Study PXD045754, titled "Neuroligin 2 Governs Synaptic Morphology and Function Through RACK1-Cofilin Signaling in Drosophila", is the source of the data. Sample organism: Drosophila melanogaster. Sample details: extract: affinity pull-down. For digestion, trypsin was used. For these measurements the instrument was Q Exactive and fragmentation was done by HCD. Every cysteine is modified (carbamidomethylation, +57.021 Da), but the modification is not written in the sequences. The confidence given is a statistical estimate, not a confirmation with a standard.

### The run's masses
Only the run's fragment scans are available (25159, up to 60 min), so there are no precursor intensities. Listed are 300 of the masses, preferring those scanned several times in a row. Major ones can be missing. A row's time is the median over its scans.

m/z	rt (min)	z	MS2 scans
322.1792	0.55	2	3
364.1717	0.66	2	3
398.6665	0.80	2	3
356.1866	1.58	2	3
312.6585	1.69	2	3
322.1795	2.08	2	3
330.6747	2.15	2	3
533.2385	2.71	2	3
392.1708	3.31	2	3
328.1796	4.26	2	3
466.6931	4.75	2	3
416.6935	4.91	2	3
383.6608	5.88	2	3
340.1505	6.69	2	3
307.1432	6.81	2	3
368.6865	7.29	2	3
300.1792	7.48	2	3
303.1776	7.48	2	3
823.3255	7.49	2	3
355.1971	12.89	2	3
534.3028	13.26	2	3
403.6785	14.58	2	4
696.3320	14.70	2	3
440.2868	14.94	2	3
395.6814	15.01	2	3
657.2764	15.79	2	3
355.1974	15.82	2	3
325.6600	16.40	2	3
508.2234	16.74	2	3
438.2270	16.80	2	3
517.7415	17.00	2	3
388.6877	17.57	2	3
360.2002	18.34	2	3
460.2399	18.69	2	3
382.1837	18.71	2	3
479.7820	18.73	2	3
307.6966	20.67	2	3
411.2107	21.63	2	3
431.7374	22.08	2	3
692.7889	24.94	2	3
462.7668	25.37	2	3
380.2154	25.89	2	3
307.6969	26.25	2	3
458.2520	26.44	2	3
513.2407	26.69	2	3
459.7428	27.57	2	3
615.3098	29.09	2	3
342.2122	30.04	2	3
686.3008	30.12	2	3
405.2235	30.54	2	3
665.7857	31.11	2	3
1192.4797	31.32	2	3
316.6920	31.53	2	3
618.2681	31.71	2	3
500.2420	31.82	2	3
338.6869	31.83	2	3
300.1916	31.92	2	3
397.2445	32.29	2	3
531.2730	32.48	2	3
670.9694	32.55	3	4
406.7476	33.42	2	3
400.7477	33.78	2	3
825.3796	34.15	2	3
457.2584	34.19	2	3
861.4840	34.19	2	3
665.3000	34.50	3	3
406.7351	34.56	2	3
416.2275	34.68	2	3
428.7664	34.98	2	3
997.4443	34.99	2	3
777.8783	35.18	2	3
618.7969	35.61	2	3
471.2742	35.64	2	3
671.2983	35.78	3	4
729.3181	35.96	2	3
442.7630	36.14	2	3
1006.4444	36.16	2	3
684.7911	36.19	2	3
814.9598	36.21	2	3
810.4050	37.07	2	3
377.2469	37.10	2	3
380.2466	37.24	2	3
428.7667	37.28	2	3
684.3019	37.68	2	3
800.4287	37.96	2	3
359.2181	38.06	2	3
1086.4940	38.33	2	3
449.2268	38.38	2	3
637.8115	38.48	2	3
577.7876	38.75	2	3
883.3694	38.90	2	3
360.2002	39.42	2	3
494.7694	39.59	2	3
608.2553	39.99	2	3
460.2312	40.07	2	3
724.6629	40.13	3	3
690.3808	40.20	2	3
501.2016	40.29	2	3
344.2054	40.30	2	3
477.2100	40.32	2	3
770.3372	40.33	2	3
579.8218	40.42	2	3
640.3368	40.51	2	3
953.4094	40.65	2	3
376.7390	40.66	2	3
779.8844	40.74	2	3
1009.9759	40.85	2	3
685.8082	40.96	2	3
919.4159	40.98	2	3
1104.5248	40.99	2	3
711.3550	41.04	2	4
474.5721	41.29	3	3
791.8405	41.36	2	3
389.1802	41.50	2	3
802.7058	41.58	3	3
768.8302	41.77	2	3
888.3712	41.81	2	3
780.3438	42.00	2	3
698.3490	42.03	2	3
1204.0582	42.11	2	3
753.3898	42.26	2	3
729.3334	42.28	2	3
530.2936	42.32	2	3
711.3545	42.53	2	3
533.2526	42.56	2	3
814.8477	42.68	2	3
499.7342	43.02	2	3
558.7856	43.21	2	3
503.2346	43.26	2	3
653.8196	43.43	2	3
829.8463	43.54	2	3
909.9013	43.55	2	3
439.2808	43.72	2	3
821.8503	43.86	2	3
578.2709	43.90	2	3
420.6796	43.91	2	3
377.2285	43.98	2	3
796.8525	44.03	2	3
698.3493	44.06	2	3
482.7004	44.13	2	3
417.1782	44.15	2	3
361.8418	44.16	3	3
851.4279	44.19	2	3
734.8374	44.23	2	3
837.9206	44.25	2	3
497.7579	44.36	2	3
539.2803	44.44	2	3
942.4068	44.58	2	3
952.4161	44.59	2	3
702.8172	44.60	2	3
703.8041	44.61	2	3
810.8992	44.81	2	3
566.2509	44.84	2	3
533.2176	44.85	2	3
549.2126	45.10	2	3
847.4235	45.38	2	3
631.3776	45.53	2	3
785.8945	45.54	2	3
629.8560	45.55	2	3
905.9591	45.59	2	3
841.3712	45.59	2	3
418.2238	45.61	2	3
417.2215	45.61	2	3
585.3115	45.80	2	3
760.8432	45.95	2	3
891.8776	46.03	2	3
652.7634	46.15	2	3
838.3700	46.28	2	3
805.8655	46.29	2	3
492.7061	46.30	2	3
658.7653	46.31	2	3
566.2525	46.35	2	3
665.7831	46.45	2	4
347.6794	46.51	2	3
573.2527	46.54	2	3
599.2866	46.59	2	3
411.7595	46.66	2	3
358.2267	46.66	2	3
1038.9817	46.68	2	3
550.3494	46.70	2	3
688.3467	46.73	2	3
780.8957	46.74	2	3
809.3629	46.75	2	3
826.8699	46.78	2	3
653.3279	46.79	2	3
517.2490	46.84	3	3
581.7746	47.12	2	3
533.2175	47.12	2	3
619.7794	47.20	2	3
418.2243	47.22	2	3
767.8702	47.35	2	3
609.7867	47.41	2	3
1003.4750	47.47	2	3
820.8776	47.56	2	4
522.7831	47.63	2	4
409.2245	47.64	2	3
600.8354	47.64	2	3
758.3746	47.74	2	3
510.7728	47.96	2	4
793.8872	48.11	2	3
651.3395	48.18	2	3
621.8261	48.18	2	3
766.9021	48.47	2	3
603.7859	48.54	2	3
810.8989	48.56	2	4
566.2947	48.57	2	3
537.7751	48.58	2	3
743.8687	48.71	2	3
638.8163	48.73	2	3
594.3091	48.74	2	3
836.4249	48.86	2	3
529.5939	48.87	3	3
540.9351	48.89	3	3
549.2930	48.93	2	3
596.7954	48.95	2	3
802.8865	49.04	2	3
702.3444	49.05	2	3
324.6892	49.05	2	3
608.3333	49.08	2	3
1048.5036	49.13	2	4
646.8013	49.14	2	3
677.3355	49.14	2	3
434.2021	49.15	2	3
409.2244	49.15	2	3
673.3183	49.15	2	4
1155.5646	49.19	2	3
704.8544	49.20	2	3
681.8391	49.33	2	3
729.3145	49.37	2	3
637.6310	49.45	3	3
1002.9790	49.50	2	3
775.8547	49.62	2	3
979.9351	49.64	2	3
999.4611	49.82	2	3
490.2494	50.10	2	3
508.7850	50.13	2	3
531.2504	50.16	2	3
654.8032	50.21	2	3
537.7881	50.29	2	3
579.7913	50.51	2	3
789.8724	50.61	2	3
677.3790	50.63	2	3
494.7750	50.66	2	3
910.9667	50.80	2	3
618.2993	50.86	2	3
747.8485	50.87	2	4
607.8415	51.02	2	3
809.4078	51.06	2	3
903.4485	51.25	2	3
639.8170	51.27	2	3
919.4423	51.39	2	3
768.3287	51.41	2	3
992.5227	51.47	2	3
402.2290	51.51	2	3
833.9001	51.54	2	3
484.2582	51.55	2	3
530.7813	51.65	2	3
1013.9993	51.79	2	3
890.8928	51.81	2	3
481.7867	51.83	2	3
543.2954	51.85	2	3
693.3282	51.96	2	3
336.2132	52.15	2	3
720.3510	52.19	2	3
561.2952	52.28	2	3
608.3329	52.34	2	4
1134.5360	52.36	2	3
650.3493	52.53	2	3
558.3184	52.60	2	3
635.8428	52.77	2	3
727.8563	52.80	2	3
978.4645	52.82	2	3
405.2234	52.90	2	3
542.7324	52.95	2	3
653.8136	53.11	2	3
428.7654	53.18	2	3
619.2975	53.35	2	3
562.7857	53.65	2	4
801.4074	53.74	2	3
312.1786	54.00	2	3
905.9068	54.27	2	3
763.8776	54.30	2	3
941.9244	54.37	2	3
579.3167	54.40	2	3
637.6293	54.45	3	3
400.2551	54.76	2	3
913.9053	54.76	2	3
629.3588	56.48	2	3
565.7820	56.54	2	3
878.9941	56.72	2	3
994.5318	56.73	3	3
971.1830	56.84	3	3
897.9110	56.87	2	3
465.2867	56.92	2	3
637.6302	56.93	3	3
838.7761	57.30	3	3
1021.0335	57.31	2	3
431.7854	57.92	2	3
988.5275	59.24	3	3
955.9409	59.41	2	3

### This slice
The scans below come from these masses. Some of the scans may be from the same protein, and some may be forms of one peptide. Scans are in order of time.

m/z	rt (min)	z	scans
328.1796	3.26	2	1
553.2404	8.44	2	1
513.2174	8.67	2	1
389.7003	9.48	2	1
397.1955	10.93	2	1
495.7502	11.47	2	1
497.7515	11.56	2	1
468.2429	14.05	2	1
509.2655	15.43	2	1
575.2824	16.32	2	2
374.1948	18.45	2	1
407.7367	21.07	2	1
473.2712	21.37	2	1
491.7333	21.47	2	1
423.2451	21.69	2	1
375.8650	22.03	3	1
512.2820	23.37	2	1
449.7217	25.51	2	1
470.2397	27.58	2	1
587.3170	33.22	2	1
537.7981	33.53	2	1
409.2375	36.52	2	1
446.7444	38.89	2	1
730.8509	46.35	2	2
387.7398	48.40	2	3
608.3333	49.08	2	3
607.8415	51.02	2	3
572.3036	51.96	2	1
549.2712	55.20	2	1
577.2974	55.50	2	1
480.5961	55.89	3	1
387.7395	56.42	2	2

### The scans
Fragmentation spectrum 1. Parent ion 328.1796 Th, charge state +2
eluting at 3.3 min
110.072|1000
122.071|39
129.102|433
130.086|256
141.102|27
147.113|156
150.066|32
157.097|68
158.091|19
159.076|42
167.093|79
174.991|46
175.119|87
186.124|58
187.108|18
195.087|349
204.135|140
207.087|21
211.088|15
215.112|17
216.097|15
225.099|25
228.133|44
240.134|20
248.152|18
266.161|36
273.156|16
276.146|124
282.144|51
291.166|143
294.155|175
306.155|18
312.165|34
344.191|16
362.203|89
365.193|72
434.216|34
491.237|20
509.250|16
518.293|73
Candidate peptides: {"HGVASGK": 0.99}
Source protein: Protein dj-1beta (dj-1beta, Q9VA37)
Assignments:
imm H	110.072
y1-H2O	129.102
b2	195.087
y1-NH3	130.086
b3	294.155
y1	147.113
y3	291.166
y2	204.135
b3-H2O	276.146
y4	362.203
a2	167.093
y6	518.293
b4	365.193
internal GV	157.097
y2-H2O	186.124
internal GVA	228.133
internal AS	159.076
a3	266.161
b5-H2O	434.216
b6-H2O	491.237
y2-NH3	187.108
y3-H2O	273.156
b6	509.250
y4-H2O	344.191
internal ASG	216.097

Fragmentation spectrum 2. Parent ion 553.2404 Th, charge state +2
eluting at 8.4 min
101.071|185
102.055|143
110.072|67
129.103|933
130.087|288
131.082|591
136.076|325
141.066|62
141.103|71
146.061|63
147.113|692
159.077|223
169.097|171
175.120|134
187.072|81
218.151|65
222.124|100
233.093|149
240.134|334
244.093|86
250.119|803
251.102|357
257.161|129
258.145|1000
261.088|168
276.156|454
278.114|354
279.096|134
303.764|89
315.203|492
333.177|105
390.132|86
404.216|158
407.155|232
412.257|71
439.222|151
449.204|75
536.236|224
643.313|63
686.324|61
Candidate peptides: {"SADGDQQAGEK": 0.99}
Source protein: La-related protein 1 (larp, Q9VAW5)
Assignments:
y2-H2O	258.145
y1-H2O	129.103
y1	147.113
a2	131.082
y2	276.156
y1-NH3	130.087
b2	159.077
imm Q	101.071
y4	404.216
imm E	102.055
y3	333.177
internal ADG	244.093
b2-H2O	141.066

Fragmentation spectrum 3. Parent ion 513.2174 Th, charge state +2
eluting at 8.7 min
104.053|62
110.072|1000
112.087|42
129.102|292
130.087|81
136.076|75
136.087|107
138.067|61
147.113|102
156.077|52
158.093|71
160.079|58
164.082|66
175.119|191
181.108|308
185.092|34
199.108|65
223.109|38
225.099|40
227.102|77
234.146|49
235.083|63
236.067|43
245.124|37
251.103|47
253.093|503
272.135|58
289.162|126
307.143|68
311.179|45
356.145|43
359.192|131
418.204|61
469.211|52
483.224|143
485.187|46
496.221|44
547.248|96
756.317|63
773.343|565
Candidate peptides: {"HDPEEENR": 0.99}
Source protein: Lethal (3) 80Fj, isoform A (l(3)80Fj, Q7PLL6)
Assignments:
imm H	110.072
y6	773.343
b2	253.093
y1	175.119
y2	289.162
y4	547.248
internal PE	227.102
y1-NH3	158.093
internal PE-CO	199.108
b2-H2O	235.083
y6-NH3	756.317
y3	418.204
y2-NH3	272.135
internal PEEE	485.187
internal PEE	356.145
imm R-NH3	112.087
a2	225.099

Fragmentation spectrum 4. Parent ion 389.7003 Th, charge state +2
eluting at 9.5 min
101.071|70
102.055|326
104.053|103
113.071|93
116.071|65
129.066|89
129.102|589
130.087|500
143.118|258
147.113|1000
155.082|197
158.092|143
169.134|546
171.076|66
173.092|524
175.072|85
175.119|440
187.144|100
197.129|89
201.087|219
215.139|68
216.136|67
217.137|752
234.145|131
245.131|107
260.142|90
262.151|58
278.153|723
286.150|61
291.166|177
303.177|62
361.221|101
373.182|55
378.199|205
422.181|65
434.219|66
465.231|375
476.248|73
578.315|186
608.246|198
Candidate peptides: {"AEISSGSK": 0.99}
Source protein: Adenylate kinase 2 (Ak2, Q9U915)
Assignments:
y1	147.113
y1-H2O	129.102
a2	173.092
y1-NH3	130.087
y5	465.231
imm E	102.055
b2	201.087
y4	378.199
y6	578.315
y3	291.166
y2	234.145
y2-H2O	216.136

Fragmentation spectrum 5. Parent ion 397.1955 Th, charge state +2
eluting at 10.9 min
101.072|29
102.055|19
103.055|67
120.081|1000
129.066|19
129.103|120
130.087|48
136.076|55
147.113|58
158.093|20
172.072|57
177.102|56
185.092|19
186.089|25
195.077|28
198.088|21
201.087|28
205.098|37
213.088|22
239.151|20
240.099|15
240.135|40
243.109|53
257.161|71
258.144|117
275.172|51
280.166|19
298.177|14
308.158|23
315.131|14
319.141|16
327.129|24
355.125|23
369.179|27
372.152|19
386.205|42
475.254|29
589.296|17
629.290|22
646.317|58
Candidate peptides: {"FGNAEQK": 0.99}
Source protein: Short/branched chain specific acyl-CoA dehydrogenase, mitochondrial (GH07925p, Q9VVU1)
Assignments:
imm F	120.081
y1-H2O	129.103
y2-NH3	258.144
y2-H2O	257.161
y1	147.113
y6	646.317
internal GN	172.072
a2	177.102
internal GNA	243.109
y2	275.172
y1-NH3	130.087
y3-H2O	386.205
b2	205.098
imm Q	101.072
y4	475.254
internal AE	201.087
internal NA	186.089
y6-NH3	629.290
internal NA-CO	158.093
imm E	102.055
internal GNAE	372.152
y5	589.296
b3	319.141
internal NAE	315.131

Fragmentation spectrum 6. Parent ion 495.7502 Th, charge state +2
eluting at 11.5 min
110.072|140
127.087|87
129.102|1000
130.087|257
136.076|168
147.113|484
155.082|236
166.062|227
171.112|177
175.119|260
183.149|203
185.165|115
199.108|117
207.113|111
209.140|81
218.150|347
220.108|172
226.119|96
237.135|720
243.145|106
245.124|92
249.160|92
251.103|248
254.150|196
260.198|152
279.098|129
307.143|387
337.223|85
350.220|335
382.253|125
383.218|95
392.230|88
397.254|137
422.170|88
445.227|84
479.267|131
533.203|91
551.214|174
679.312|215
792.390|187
Candidate peptides: {"TPLKEDCK": 0.99}
Source protein: LD23561p (Dmel\CG5854, Q9VCF8)
Assignments:
y1-H2O	129.102
y1	147.113
y2	307.143
y1-NH3	130.087
y5	679.312
y6	792.390
a2	171.112
y4	551.214
b2	199.108
y4-H2O	533.203
y3	422.170
y7^2	445.227

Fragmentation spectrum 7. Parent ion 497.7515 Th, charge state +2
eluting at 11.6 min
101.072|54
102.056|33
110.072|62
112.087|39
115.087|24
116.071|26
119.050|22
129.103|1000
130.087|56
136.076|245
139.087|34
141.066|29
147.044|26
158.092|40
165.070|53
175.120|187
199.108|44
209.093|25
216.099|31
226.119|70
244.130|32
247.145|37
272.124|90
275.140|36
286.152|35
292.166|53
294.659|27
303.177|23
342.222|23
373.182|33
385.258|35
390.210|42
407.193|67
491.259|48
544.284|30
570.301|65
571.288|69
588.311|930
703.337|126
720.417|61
Candidate peptides: {"YKDPTSQR": 0.99}
Source protein: Lethal (3) 80Fj, isoform A (l(3)80Fj, Q7PLL6)
Assignments:
y5	588.311
imm Y	136.076
y1	175.120
y6	703.337
y5-NH3	571.288
b3	407.193
y5-H2O	570.301
imm Q	101.072
b2	292.166
y4	491.259
internal PT	199.108
y3	390.210
y1-NH3	158.092
imm R-NH3	112.087
b2-NH3	275.140
y2-NH3	286.152
y3-NH3	373.182
internal KD	244.130
internal SQ	216.099
y5^2	294.659
y2	303.177

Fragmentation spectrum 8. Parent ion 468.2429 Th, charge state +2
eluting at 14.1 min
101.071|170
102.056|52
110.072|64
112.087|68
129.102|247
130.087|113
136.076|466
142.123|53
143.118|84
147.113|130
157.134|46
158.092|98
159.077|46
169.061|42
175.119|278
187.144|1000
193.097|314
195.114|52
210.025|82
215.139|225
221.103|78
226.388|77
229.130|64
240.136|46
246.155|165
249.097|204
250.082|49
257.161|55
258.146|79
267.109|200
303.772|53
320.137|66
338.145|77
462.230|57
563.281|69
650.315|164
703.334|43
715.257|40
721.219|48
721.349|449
Candidate peptides: {"TLASTSEAR": 0.99}
Source protein: GTPase-GDP dissociation stimulator vimar (vimar, A1Z6S7)
Assignments:
a2	187.144
y7	721.349
y1	175.119
b2	215.139
y2	246.155
y6	650.315
y1-NH3	158.092
y5	563.281
imm R-NH3	112.087
y2-NH3	229.130
y4	462.230
imm E	102.056
internal AS	159.077
y7-H2O	703.334

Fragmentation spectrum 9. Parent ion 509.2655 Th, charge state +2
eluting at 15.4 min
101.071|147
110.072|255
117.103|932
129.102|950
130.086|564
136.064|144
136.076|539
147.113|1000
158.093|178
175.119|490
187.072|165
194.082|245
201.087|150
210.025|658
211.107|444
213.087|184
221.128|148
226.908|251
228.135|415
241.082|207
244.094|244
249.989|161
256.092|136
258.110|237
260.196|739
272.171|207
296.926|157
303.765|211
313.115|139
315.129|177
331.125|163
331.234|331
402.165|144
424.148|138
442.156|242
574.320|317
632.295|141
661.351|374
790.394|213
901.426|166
Candidate peptides: {"VQESGGEALK": 0.99}
Source protein: Lethal (3) 80Fj, isoform A (l(3)80Fj, Q7PLL6)
Assignments:
y1	147.113
y1-H2O	129.102
y2	260.196
y1-NH3	130.086
b2-NH3	211.107
b2	228.135
y7	661.351
y3	331.234
y6	574.320
internal GGE	244.094
internal GEA	258.110
y8	790.394
internal GGEA	315.129
y9-NH3	901.426
internal ESGG	331.125
imm Q	101.071
internal QESG	402.165

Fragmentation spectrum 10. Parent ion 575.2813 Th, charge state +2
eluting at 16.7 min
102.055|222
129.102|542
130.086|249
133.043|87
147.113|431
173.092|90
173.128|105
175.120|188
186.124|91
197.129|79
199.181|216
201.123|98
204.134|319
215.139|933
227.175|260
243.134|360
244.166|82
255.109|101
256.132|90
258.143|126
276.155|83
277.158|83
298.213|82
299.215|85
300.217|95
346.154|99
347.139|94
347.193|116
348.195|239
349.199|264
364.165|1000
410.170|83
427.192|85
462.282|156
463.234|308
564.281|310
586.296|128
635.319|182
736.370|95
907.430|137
Candidate peptides: {"LEGNTATVCGK": 0.99}
Source protein: E3 ubiquitin-protein ligase UBR1 (Ubr1, Q9VX91)
Assignments:
y3	364.165
a2	215.139
y1-H2O	129.102
y1	147.113
b2	243.134
y2	204.134
y5	564.281
y4	463.234
y1-NH3	130.086
imm E	102.055
y6	635.319
y9	907.430
internal TV-CO	173.128
y3-H2O	346.154
internal TV	201.123
y7	736.370
y3-NH3	347.139
y2-H2O	186.124
internal TA	173.092
imm C(cam)	133.043

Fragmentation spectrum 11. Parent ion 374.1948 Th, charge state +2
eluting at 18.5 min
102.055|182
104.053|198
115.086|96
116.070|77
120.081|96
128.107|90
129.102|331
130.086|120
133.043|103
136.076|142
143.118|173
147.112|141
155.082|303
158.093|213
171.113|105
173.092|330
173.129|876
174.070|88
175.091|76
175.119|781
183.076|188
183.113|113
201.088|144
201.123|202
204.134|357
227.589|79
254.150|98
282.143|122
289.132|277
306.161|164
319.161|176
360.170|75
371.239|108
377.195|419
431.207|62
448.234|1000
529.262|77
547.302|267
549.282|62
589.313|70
Candidate peptides: {"EAVAAMR": 0.99}
Source protein: Translation initiation factor eIF2B subunit alpha (eIF2Balpha, Q9VAD4)
Assignments:
y4	448.234
y1	175.119
y3	377.195
a2	173.092
y2-NH3	289.132
y5	547.302
y1-NH3	158.093
imm M	104.053
b2-H2O	183.076
a1	102.055
internal AV-CO	143.118
y2	306.161
b2	201.088
b3-H2O	282.143
internal AV	171.113
y3-NH3	360.170
y4-NH3	431.207

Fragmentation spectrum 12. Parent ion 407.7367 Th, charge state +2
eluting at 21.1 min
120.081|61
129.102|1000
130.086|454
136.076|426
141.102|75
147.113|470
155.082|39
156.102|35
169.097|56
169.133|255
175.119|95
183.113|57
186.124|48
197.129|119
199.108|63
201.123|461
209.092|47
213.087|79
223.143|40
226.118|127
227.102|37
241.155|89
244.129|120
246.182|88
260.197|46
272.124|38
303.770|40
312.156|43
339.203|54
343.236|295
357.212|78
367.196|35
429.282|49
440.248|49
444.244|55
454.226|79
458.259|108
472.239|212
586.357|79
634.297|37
Candidate peptides: {"DLKDPVK": 0.99}
Source protein: 60S ribosomal protein L27 (RpL27, Q9VBN5)
Assignments:
y1-H2O	129.102
y1	147.113
a2	201.123
y1-NH3	130.086
y3	343.236
internal PV-CO	169.133
b4	472.239
internal KD	244.129
internal PV	197.129
y4	458.259
y2	246.182
internal DP	213.087
y5	586.357
b4-H2O	454.226
b3	357.212
a4	444.244
b3-H2O	339.203
y4-H2O	440.248
internal DPV	312.156

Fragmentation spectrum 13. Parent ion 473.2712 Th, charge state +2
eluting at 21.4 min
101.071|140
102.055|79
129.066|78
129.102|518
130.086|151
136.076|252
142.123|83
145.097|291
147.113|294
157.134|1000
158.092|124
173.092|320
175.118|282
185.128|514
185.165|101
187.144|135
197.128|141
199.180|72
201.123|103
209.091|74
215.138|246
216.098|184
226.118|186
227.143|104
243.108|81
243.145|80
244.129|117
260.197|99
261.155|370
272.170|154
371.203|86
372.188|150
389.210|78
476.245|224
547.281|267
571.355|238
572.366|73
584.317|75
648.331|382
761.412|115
Candidate peptides: {"ALITASQNK": 0.99}
Source protein: Translation initiation factor eIF2B subunit alpha (eIF2Balpha, Q9VAD4)
Assignments:
a2	157.134
y1-H2O	129.102
b2	185.128
y6	648.331
y2	261.155
internal TA	173.092
y1	147.113
internal TA-CO	145.097
y5	547.281
internal IT	215.138
y4	476.245
internal SQ	216.098
y1-NH3	130.086
y3-NH3	372.188
internal IT-H2O	197.128
imm Q	101.071
internal IT-CO	187.144
y2-NH3	244.129
y7	761.412
y3-H2O	371.203
internal QN	243.108
y2-H2O	243.145
y3	389.210

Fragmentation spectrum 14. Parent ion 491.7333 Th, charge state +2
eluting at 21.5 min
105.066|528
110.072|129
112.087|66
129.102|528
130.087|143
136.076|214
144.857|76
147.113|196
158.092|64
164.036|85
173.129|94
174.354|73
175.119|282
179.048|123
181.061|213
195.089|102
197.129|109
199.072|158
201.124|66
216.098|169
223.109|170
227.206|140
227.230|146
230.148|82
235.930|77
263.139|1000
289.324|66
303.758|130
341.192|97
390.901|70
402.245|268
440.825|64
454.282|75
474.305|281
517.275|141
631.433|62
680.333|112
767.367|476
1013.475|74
Candidate peptides: {"SQSYDNIR": 0.99}
Source protein: Lethal (3) 80Fj, isoform A (l(3)80Fj, Q7PLL6)
Assignments:
y6	767.367
y1	175.119
y3	402.245
imm Y	136.076
b2	216.098
b2-NH3	199.072
y4	517.275
y5	680.333
imm R-NH3	112.087
y1-NH3	158.092

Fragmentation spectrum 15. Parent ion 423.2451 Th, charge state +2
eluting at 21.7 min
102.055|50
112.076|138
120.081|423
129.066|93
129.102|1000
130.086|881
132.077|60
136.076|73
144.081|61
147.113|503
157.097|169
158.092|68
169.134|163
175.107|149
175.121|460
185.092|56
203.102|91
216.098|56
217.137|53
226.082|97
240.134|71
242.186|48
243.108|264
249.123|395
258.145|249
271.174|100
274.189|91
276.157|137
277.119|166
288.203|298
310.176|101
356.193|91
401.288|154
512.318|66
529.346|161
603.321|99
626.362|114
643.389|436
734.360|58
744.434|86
Candidate peptides: {"TTNQIIR": 0.99}
Source protein: Lethal (3) 80Fj, isoform A (l(3)80Fj, Q7PLL6)
Assignments:
y1	175.121
y5	643.389
y2	288.203
y4	529.346
y3	401.288
a2	175.107
y5-NH3	626.362
y2-NH3	271.174
b2	203.102
internal NQI	356.193
y6	744.434
y1-NH3	158.092
y4-NH3	512.318
b2-H2O	185.092

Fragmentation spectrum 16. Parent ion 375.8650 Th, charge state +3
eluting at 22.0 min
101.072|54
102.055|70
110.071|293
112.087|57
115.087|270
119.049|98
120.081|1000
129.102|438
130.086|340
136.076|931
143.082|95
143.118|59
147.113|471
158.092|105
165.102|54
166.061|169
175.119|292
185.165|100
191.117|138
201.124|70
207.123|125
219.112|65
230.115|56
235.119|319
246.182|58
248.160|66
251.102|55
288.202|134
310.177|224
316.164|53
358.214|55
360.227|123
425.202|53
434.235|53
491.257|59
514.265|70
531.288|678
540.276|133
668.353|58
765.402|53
Candidate peptides: {"AAFAPHPTTGR": 0.99}
Source protein: LD23561p (Dmel\CG5854, Q9VCF8)
Assignments:
imm F	120.081
y5	531.288
imm H	110.071
y1	175.119
a2	115.087
y1-NH3	158.092
b2	143.082
y5-NH3	514.265
y6	668.353
imm R-NH3	112.087
y7	765.402
y4	434.235
y3-NH3	316.164

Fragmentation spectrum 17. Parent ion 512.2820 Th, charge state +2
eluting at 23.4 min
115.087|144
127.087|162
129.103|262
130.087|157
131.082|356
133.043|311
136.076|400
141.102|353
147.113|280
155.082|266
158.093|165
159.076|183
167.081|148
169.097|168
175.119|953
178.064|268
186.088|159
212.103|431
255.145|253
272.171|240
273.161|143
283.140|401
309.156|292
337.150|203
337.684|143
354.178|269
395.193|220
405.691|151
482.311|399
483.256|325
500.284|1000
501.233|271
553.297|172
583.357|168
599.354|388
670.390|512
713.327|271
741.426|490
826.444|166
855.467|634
Candidate peptides: {"APNAAVPVER": 0.99}
Source protein: Adenylate kinase 2 (Ak2, Q9U915)
Assignments:
y4	500.284
y1	175.119
y8	855.467
y6	670.390
y7	741.426
internal PN	212.103
b3	283.140
y5	599.354
a2	141.102
y4-NH3	483.256
b4	354.178
a3	255.145
b4-NH3	337.150
b2	169.097
y1-NH3	158.093
internal NA	186.088

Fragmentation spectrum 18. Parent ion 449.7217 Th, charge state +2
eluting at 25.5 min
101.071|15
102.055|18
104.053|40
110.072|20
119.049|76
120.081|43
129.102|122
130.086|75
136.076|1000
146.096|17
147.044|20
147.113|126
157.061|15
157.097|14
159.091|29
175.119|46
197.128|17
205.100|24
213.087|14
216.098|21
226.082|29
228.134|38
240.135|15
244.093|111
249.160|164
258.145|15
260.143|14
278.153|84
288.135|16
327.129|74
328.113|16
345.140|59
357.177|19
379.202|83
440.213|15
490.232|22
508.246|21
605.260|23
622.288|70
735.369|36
Candidate peptides: {"YLNETMK": 0.99}
Source protein: LD23561p (Dmel\CG5854, Q9VCF8)
Assignments:
imm Y	136.076
a2	249.160
y1	147.113
y1-H2O	129.102
internal NE	244.093
y2	278.153
y3	379.202
y1-NH3	130.086
internal NET-H2O	327.129
y5	622.288
internal NET	345.140
imm M	104.053
internal LN	228.134
y6	735.369
internal NE-H2O	226.082
y5-NH3	605.260
y4-H2O	490.232
y4	508.246
internal NE-CO	216.098
internal LNE	357.177
imm E	102.055
y2-H2O	260.143

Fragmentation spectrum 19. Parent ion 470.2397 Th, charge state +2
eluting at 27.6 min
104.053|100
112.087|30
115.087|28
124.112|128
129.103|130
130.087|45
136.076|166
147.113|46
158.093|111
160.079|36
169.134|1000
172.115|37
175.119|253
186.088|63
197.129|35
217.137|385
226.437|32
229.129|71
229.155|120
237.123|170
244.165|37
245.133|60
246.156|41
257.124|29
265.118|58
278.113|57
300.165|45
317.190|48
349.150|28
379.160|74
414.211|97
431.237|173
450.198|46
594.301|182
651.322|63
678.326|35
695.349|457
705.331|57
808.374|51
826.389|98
Candidate peptides: {"LMTYNAAR": 0.99}
Source protein: Short/branched chain specific acyl-CoA dehydrogenase, mitochondrial (GH07925p, Q9VVU1)
Assignments:
y6	695.349
a2	217.137
y1	175.119
y5	594.301
y4	431.237
internal TY-CO	237.123
imm Y	136.076
y1-NH3	158.093
imm M	104.053
y7	826.389
y4-NH3	414.211
internal TYN	379.160
y2-NH3	229.129
internal NA	186.088
b2	245.133
internal TY	265.118
internal YN	278.113
y7-H2O	808.374
y3	317.190
internal TYNA	450.198
y3-NH3	300.165
y2	246.156
y6-NH3	678.326
imm R-NH3	112.087
internal NAA	257.124
internal YNA	349.150

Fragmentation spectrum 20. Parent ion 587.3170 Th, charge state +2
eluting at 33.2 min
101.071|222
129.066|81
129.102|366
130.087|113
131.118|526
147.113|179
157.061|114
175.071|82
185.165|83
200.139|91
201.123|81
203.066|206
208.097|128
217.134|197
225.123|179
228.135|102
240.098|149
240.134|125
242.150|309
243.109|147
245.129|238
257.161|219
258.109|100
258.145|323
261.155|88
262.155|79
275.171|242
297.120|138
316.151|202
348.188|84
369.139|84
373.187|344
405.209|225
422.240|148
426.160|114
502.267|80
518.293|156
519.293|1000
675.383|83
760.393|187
Candidate peptides: {"LQEQGVPFQK": 0.99}
Source protein: Short/branched chain specific acyl-CoA dehydrogenase, mitochondrial (GH07925p, Q9VVU1)
Assignments:
y4	519.293
y1-H2O	129.102
internal PFQ	373.187
y2-NH3	258.145
b2	242.150
y2	275.171
y3-NH3	405.209
imm Q	101.071
y2-H2O	257.161
y1	147.113
b2-NH3	225.123
y3	422.240
y1-NH3	130.087
y6	675.383
y4-NH3	502.267

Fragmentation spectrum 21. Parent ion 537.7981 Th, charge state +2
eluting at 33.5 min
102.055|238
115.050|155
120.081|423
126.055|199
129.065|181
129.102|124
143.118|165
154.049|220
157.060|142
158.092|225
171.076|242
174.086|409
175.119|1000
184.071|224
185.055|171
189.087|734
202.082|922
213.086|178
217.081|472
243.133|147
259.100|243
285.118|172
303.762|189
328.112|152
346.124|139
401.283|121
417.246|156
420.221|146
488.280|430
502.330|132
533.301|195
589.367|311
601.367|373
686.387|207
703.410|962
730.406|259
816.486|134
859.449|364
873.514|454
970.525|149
Candidate peptides: {"NSGINSTIIR": 0.99}
Source protein: Lethal (3) 80Fj, isoform A (l(3)80Fj, Q7PLL6)
Assignments:
y1	175.119
y6	703.410
b2	202.082
internal ST	189.087
y8	873.514
a2	174.086
y5	589.367
b3	259.100
internal ST-H2O	171.076
y1-NH3	158.092
b2-H2O	184.071
y6-NH3	686.387
b2-NH3	185.055
y7	816.486
y4	502.330
y3	401.283

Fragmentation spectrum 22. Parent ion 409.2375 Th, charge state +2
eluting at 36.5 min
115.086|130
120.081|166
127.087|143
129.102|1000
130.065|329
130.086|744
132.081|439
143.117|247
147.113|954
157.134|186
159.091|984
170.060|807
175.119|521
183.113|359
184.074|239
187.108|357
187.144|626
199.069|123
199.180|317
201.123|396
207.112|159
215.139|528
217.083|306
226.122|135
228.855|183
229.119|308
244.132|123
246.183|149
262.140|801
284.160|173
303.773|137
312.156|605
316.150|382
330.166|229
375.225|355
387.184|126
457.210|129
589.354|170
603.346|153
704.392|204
Candidate peptides: {"LDTLLDK": 0.98}
Source protein: Adenylate kinase 2 (Ak2, Q9U915)
Assignments:
y1-H2O	129.102
y1	147.113
y2	262.140
y1-NH3	130.086
b3-H2O	312.156
a2	201.123
y3	375.225
b2	229.119
b3	330.166
y6	704.392
y5	589.354
y2-H2O	244.132

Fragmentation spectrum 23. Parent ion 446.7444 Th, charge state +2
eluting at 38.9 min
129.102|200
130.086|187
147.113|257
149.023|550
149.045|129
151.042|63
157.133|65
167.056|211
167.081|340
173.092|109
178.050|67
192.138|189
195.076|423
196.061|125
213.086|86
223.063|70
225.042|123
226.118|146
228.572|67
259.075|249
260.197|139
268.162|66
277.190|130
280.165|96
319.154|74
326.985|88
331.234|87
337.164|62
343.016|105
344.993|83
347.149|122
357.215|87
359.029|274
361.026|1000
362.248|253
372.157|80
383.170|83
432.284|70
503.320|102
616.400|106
Candidate peptides: {"EM[Oxidation]LATALK": 0.99}
Source protein: Lethal (3) 80Fj, isoform A (l(3)80Fj, Q7PLL6)
Assignments:
y1	147.113
b2-H2O	259.075
y1-H2O	129.102
y1-NH3	130.086
y2	260.197
y6	616.400
y5	503.320
y3	331.234
b2-CH4SO	213.086
b3-H2O	372.157
y4	432.284

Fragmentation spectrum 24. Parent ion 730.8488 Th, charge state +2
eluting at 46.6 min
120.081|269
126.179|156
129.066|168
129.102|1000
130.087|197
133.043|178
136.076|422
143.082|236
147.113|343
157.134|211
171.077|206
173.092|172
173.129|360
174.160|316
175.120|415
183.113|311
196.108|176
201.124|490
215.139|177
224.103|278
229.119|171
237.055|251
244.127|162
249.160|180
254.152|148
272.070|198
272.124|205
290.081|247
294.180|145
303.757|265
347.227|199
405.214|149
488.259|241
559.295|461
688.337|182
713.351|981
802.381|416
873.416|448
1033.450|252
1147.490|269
Candidate peptides: {"LSLNCANEAANQR": 0.99}
Source protein: LD23561p (Dmel\CG5854, Q9VCF8)
Assignments:
b2	201.124
y5	559.295
y8	873.416
y7	802.381
y1	175.120
a2	173.129
b2-H2O	183.113
y10	1147.490
y9	1033.450
y4	488.259
internal EAA	272.124
y6	688.337
imm C(cam)	133.043

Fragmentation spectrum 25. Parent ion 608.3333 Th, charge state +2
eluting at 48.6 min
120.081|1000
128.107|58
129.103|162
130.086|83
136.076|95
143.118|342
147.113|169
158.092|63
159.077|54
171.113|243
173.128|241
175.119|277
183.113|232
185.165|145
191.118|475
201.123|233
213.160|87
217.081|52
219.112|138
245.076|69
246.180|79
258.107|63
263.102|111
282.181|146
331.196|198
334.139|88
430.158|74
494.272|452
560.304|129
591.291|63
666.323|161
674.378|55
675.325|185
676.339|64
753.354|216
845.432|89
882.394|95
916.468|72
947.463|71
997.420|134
Candidate peptides: {"VTVAGLN[Deamidated]GGEAVK": 0.99}
Source protein: Protein dj-1beta (dj-1beta, Q9VA37)
Assignments:
a2	173.128
b2	201.123
b2-H2O	183.113
y7	675.325
y1	147.113
y1-H2O	129.103
b3-H2O	282.181
y6	560.304
y9	845.432
y1-NH3	130.086
y2	246.180
y10	916.468
internal GEA	258.107

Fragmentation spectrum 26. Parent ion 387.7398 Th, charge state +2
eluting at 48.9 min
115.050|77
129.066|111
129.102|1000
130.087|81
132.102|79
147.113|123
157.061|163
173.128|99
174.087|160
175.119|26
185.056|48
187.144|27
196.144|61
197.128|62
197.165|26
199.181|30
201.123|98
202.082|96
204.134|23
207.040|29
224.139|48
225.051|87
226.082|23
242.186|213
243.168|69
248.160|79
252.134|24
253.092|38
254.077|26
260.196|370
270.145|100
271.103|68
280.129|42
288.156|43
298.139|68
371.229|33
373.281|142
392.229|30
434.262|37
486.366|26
Candidate peptides: {"NSSLLLK": 0.90, "VTSNIIK": 0.10}
Different peptides fit this precursor.
Source protein: Pericentrin-like protein, isoform F (Plp, Q400N2)
Assignments, taking the likeliest candidate:
y1-H2O	129.102
y2	260.196
y2-H2O	242.186
a2	174.087
y3	373.281
y1	147.113
internal SSL-H2O	270.145
b2	202.082
y1-NH3	130.087
y2-NH3	243.168
b3-H2O	271.103
b2-NH3	185.056
internal SSL	288.156
y4	486.366

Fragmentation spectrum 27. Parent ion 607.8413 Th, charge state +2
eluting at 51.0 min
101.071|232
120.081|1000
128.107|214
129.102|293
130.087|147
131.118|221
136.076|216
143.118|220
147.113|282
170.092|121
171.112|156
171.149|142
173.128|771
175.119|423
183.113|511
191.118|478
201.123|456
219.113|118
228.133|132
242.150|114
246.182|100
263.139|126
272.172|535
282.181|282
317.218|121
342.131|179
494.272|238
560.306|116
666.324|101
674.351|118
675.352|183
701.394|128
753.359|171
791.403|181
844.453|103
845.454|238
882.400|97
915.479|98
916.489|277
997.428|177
Relative to scan 25, this peptide measures about 0.98 Da lighter. Recurring here: that scan's b2, y1, y2 and y6. Moved by the same mass: that scan's y7 to 674.351, y9 to 844.453, y10 to 915.479.
Candidate peptides: {"VTVAGLNGGEAVK": 0.99}
Source protein: Protein dj-1beta (dj-1beta, Q9VA37)
Assignments:
a2	173.128
b2-H2O	183.113
b2	201.123
y1-H2O	129.102
b3-H2O	282.181
y1	147.113
y1-NH3	130.087
internal VAG	228.133
y3	317.218
y7	674.351
y6	560.306
internal AGL	242.150
y9	844.453
y2	246.182
y10	915.479

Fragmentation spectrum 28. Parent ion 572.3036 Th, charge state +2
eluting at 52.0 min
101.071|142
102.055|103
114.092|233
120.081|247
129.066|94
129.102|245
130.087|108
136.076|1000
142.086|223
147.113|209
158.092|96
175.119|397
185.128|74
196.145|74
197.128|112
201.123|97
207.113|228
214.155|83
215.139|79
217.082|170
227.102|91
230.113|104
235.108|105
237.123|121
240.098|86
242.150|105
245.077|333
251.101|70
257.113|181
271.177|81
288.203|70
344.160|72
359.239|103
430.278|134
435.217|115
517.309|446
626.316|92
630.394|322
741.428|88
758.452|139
Candidate peptides: {"[Acetyl]-VDEQLSAALR": 0.99}
Source protein: Lethal (3) 80Fj, isoform A (l(3)80Fj, Q7PLL6)
Assignments:
y5	517.309
y1	175.119
y6	630.394
a1	114.092
b1	142.086
b2	257.113
imm Q	101.071
y7	758.452
y4	430.278
internal SAA	230.113
y3	359.239
imm E	102.055
y1-NH3	158.092
y7-NH3	741.428
y2-NH3	271.177
y2	288.203

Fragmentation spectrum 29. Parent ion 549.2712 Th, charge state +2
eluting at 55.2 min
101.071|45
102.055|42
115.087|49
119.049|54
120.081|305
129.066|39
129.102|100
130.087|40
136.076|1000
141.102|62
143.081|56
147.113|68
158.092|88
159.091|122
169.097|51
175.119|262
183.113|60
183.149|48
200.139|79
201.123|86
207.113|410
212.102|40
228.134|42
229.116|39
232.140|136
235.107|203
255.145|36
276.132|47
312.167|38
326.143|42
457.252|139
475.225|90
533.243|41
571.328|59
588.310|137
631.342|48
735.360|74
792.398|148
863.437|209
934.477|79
Candidate peptides: {"YAAGFLNEGR": 0.99}
Source protein: Short/branched chain specific acyl-CoA dehydrogenase, mitochondrial (GH07925p, Q9VVU1)
Assignments:
imm Y	136.076
a2	207.113
imm F	120.081
y1	175.119
y8	863.437
b2	235.107
y7	792.398
y5	588.310
y2	232.140
y4	475.225
y1-NH3	158.092
y9	934.477
internal LN-CO	200.139
internal AA	143.081
internal AA-CO	115.087
internal AGF	276.132
internal AG-CO	101.071
internal LN	228.134
imm E	102.055
internal AG	129.066

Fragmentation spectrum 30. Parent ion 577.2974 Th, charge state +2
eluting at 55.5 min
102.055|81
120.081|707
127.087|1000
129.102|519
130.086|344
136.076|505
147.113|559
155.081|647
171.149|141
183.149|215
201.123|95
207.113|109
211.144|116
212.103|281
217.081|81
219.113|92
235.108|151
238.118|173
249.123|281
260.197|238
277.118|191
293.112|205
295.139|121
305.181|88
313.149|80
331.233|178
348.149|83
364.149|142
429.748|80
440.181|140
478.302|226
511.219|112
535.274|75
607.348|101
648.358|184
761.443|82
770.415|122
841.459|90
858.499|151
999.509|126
Candidate peptides: {"GPGTAYEFALK": 0.99}
Source protein: Protein dj-1beta (dj-1beta, Q9VA37)
Assignments:
a2	127.087
imm F	120.081
b2	155.081
y1	147.113
y1-H2O	129.102
imm Y	136.076
y1-NH3	130.086
b3	212.103
internal EF-CO	249.123
y2	260.197
y4	478.302
internal YE	293.112
internal EF	277.118
y3	331.233
internal AY	235.108
internal AYE	364.149
internal YEF	440.181
y9	999.509
b4-H2O	295.139
internal AYEF	511.219
internal AY-CO	207.113
y5	607.348
internal FA	219.113
imm E	102.055
b4	313.149
Probably co-isolated: VVPPILTETGK/2 at m/z 577.34, with y3 305.181, y5 535.274, y6 648.358, y7 761.443

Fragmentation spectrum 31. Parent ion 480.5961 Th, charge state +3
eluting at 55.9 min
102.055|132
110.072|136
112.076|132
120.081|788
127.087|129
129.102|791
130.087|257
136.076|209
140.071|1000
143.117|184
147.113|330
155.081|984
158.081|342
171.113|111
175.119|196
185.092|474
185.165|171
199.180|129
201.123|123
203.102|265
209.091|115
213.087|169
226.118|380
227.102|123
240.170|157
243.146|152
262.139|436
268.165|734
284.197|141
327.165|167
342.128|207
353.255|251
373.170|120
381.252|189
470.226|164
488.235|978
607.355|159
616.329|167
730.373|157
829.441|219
Candidate peptides: {"ETPGLIVNKPEDK": 0.99}
Source protein: Short/branched chain specific acyl-CoA dehydrogenase, mitochondrial (GH07925p, Q9VVU1)
Assignments:
y4	488.235
y1-H2O	129.102
internal PGL	268.165
y2	262.139
y1	147.113
a2	203.102
y1-NH3	130.087
y7	829.441
internal PED	342.128
internal PGLI	381.252
b2-H2O	213.087
y5	616.329
y4-H2O	470.226
y6	730.373
internal GLI	284.197
a1	102.055
y3-H2O	373.170

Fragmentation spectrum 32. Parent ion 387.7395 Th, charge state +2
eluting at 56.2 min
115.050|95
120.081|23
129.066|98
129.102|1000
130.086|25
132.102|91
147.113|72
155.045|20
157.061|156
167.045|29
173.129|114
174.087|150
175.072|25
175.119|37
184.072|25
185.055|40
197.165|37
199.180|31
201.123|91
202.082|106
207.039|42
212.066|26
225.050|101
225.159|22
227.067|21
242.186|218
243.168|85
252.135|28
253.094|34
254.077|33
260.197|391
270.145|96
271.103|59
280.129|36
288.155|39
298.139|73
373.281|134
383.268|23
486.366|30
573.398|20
Same precursor as scan 26, but 7 min later. The peaks in common include scan 26's b2, y1, y2, y3 and y4.
Candidate peptides: {"NSSLLLK": 0.99}
Source protein: Pericentrin-like protein, isoform F (Plp, Q400N2)
Assignments:
y1-H2O	129.102
y2	260.197
y2-H2O	242.186
a2	174.087
y3	373.281
b2	202.082
internal SSL-H2O	270.145
y2-NH3	243.168
y1	147.113
b3-H2O	271.103
b2-NH3	185.055
internal SSL	288.155
y4	486.366
y1-NH3	130.086
b2-H2O	184.072
y5	573.398

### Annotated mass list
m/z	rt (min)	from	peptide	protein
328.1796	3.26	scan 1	HGVASGK	dj-1beta
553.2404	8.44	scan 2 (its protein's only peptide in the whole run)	SADGDQQAGEK	larp (rests on one peptide)
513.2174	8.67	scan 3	HDPEEENR	l(3)80Fj
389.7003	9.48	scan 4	AEISSGSK	Ak2
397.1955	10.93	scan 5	FGNAEQK	Short/branched chain specific acyl-CoA dehydrogenase, mitochondrial (Q9VVU1)
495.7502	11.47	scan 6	TPLKEDCK	LD23561p (Q9VCF8)
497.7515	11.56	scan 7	YKDPTSQR	l(3)80Fj
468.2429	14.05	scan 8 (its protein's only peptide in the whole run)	TLASTSEAR	vimar (rests on one peptide)
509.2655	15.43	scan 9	VQESGGEALK	l(3)80Fj
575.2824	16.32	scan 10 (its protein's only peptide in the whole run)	LEGNTATVCGK	Ubr1 (rests on one peptide)
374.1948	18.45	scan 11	EAVAAMR	eIF2Balpha
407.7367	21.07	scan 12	DLKDPVK	RpL27
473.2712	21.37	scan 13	ALITASQNK	eIF2Balpha
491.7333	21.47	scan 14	SQSYDNIR	l(3)80Fj
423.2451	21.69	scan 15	TTNQIIR	l(3)80Fj
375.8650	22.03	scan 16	AAFAPHPTTGR	LD23561p (Q9VCF8)
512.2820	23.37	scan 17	APNAAVPVER	Ak2
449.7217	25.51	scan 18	YLNETMK	LD23561p (Q9VCF8)
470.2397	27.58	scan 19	LMTYNAAR	Short/branched chain specific acyl-CoA dehydrogenase, mitochondrial (Q9VVU1)
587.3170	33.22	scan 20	LQEQGVPFQK	Short/branched chain specific acyl-CoA dehydrogenase, mitochondrial (Q9VVU1)
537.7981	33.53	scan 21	NSGINSTIIR	l(3)80Fj
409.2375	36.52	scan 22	LDTLLDK	Ak2
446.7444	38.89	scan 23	EM[Oxidation]LATALK	l(3)80Fj
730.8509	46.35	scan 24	LSLNCANEAANQR	LD23561p (Q9VCF8)
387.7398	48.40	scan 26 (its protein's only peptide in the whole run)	NSSLLLK	Plp (rests on one peptide)
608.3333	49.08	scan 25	VTVAGLN[Deamidated]GGEAVK	dj-1beta
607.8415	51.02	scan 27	VTVAGLNGGEAVK	dj-1beta
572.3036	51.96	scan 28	[Acetyl]-VDEQLSAALR	l(3)80Fj
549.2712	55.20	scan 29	YAAGFLNEGR	Short/branched chain specific acyl-CoA dehydrogenase, mitochondrial (Q9VVU1)
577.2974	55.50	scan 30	GPGTAYEFALK	dj-1beta
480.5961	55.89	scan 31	ETPGLIVNKPEDK	Short/branched chain specific acyl-CoA dehydrogenase, mitochondrial (Q9VVU1)
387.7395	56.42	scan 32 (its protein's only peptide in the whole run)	NSSLLLK	Plp (rests on one peptide)

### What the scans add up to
- Scans 1, 25, 27 and 30: 3 peptides of Protein dj-1beta (dj-1beta, Q9VA37). These scans cover residues 32-44, 113-119 and 154-164 of its 187 residues.
- Scans 3, 7, 9, 14, 15, 21, 23 and 28: 8 peptides of Lethal (3) 80Fj, isoform A (l(3)80Fj, Q7PLL6). These scans cover residues 2-11, 38-47, 60-67, 434-440, 1096-1103, 1233-1240, 1267-1274 and 1512-1521 of its 2630 residues.
- Scans 4, 17 and 22: 3 peptides of Adenylate kinase 2 (Ak2, Q9U915). These scans cover residues 2-11, 55-62 and 114-120 of its 240 residues.
- Scans 5, 19, 20, 29 and 31: 5 peptides of Short/branched chain specific acyl-CoA dehydrogenase, mitochondrial (GH07925p, Q9VVU1). These scans cover residues 133-139, 220-232, 265-274 and 328-345 of its 414 residues.
- Scans 6, 16, 18 and 24: 4 peptides of LD23561p (Dmel\CG5854, Q9VCF8). These scans cover residues 74-84, 112-124, 142-149 and 204-210 of its 371 residues.
- Scans 11 and 13: 2 peptides of Translation initiation factor eIF2B subunit alpha (eIF2Balpha, Q9VAD4). These scans cover residues 58-64 and 144-152 of its 306 residues.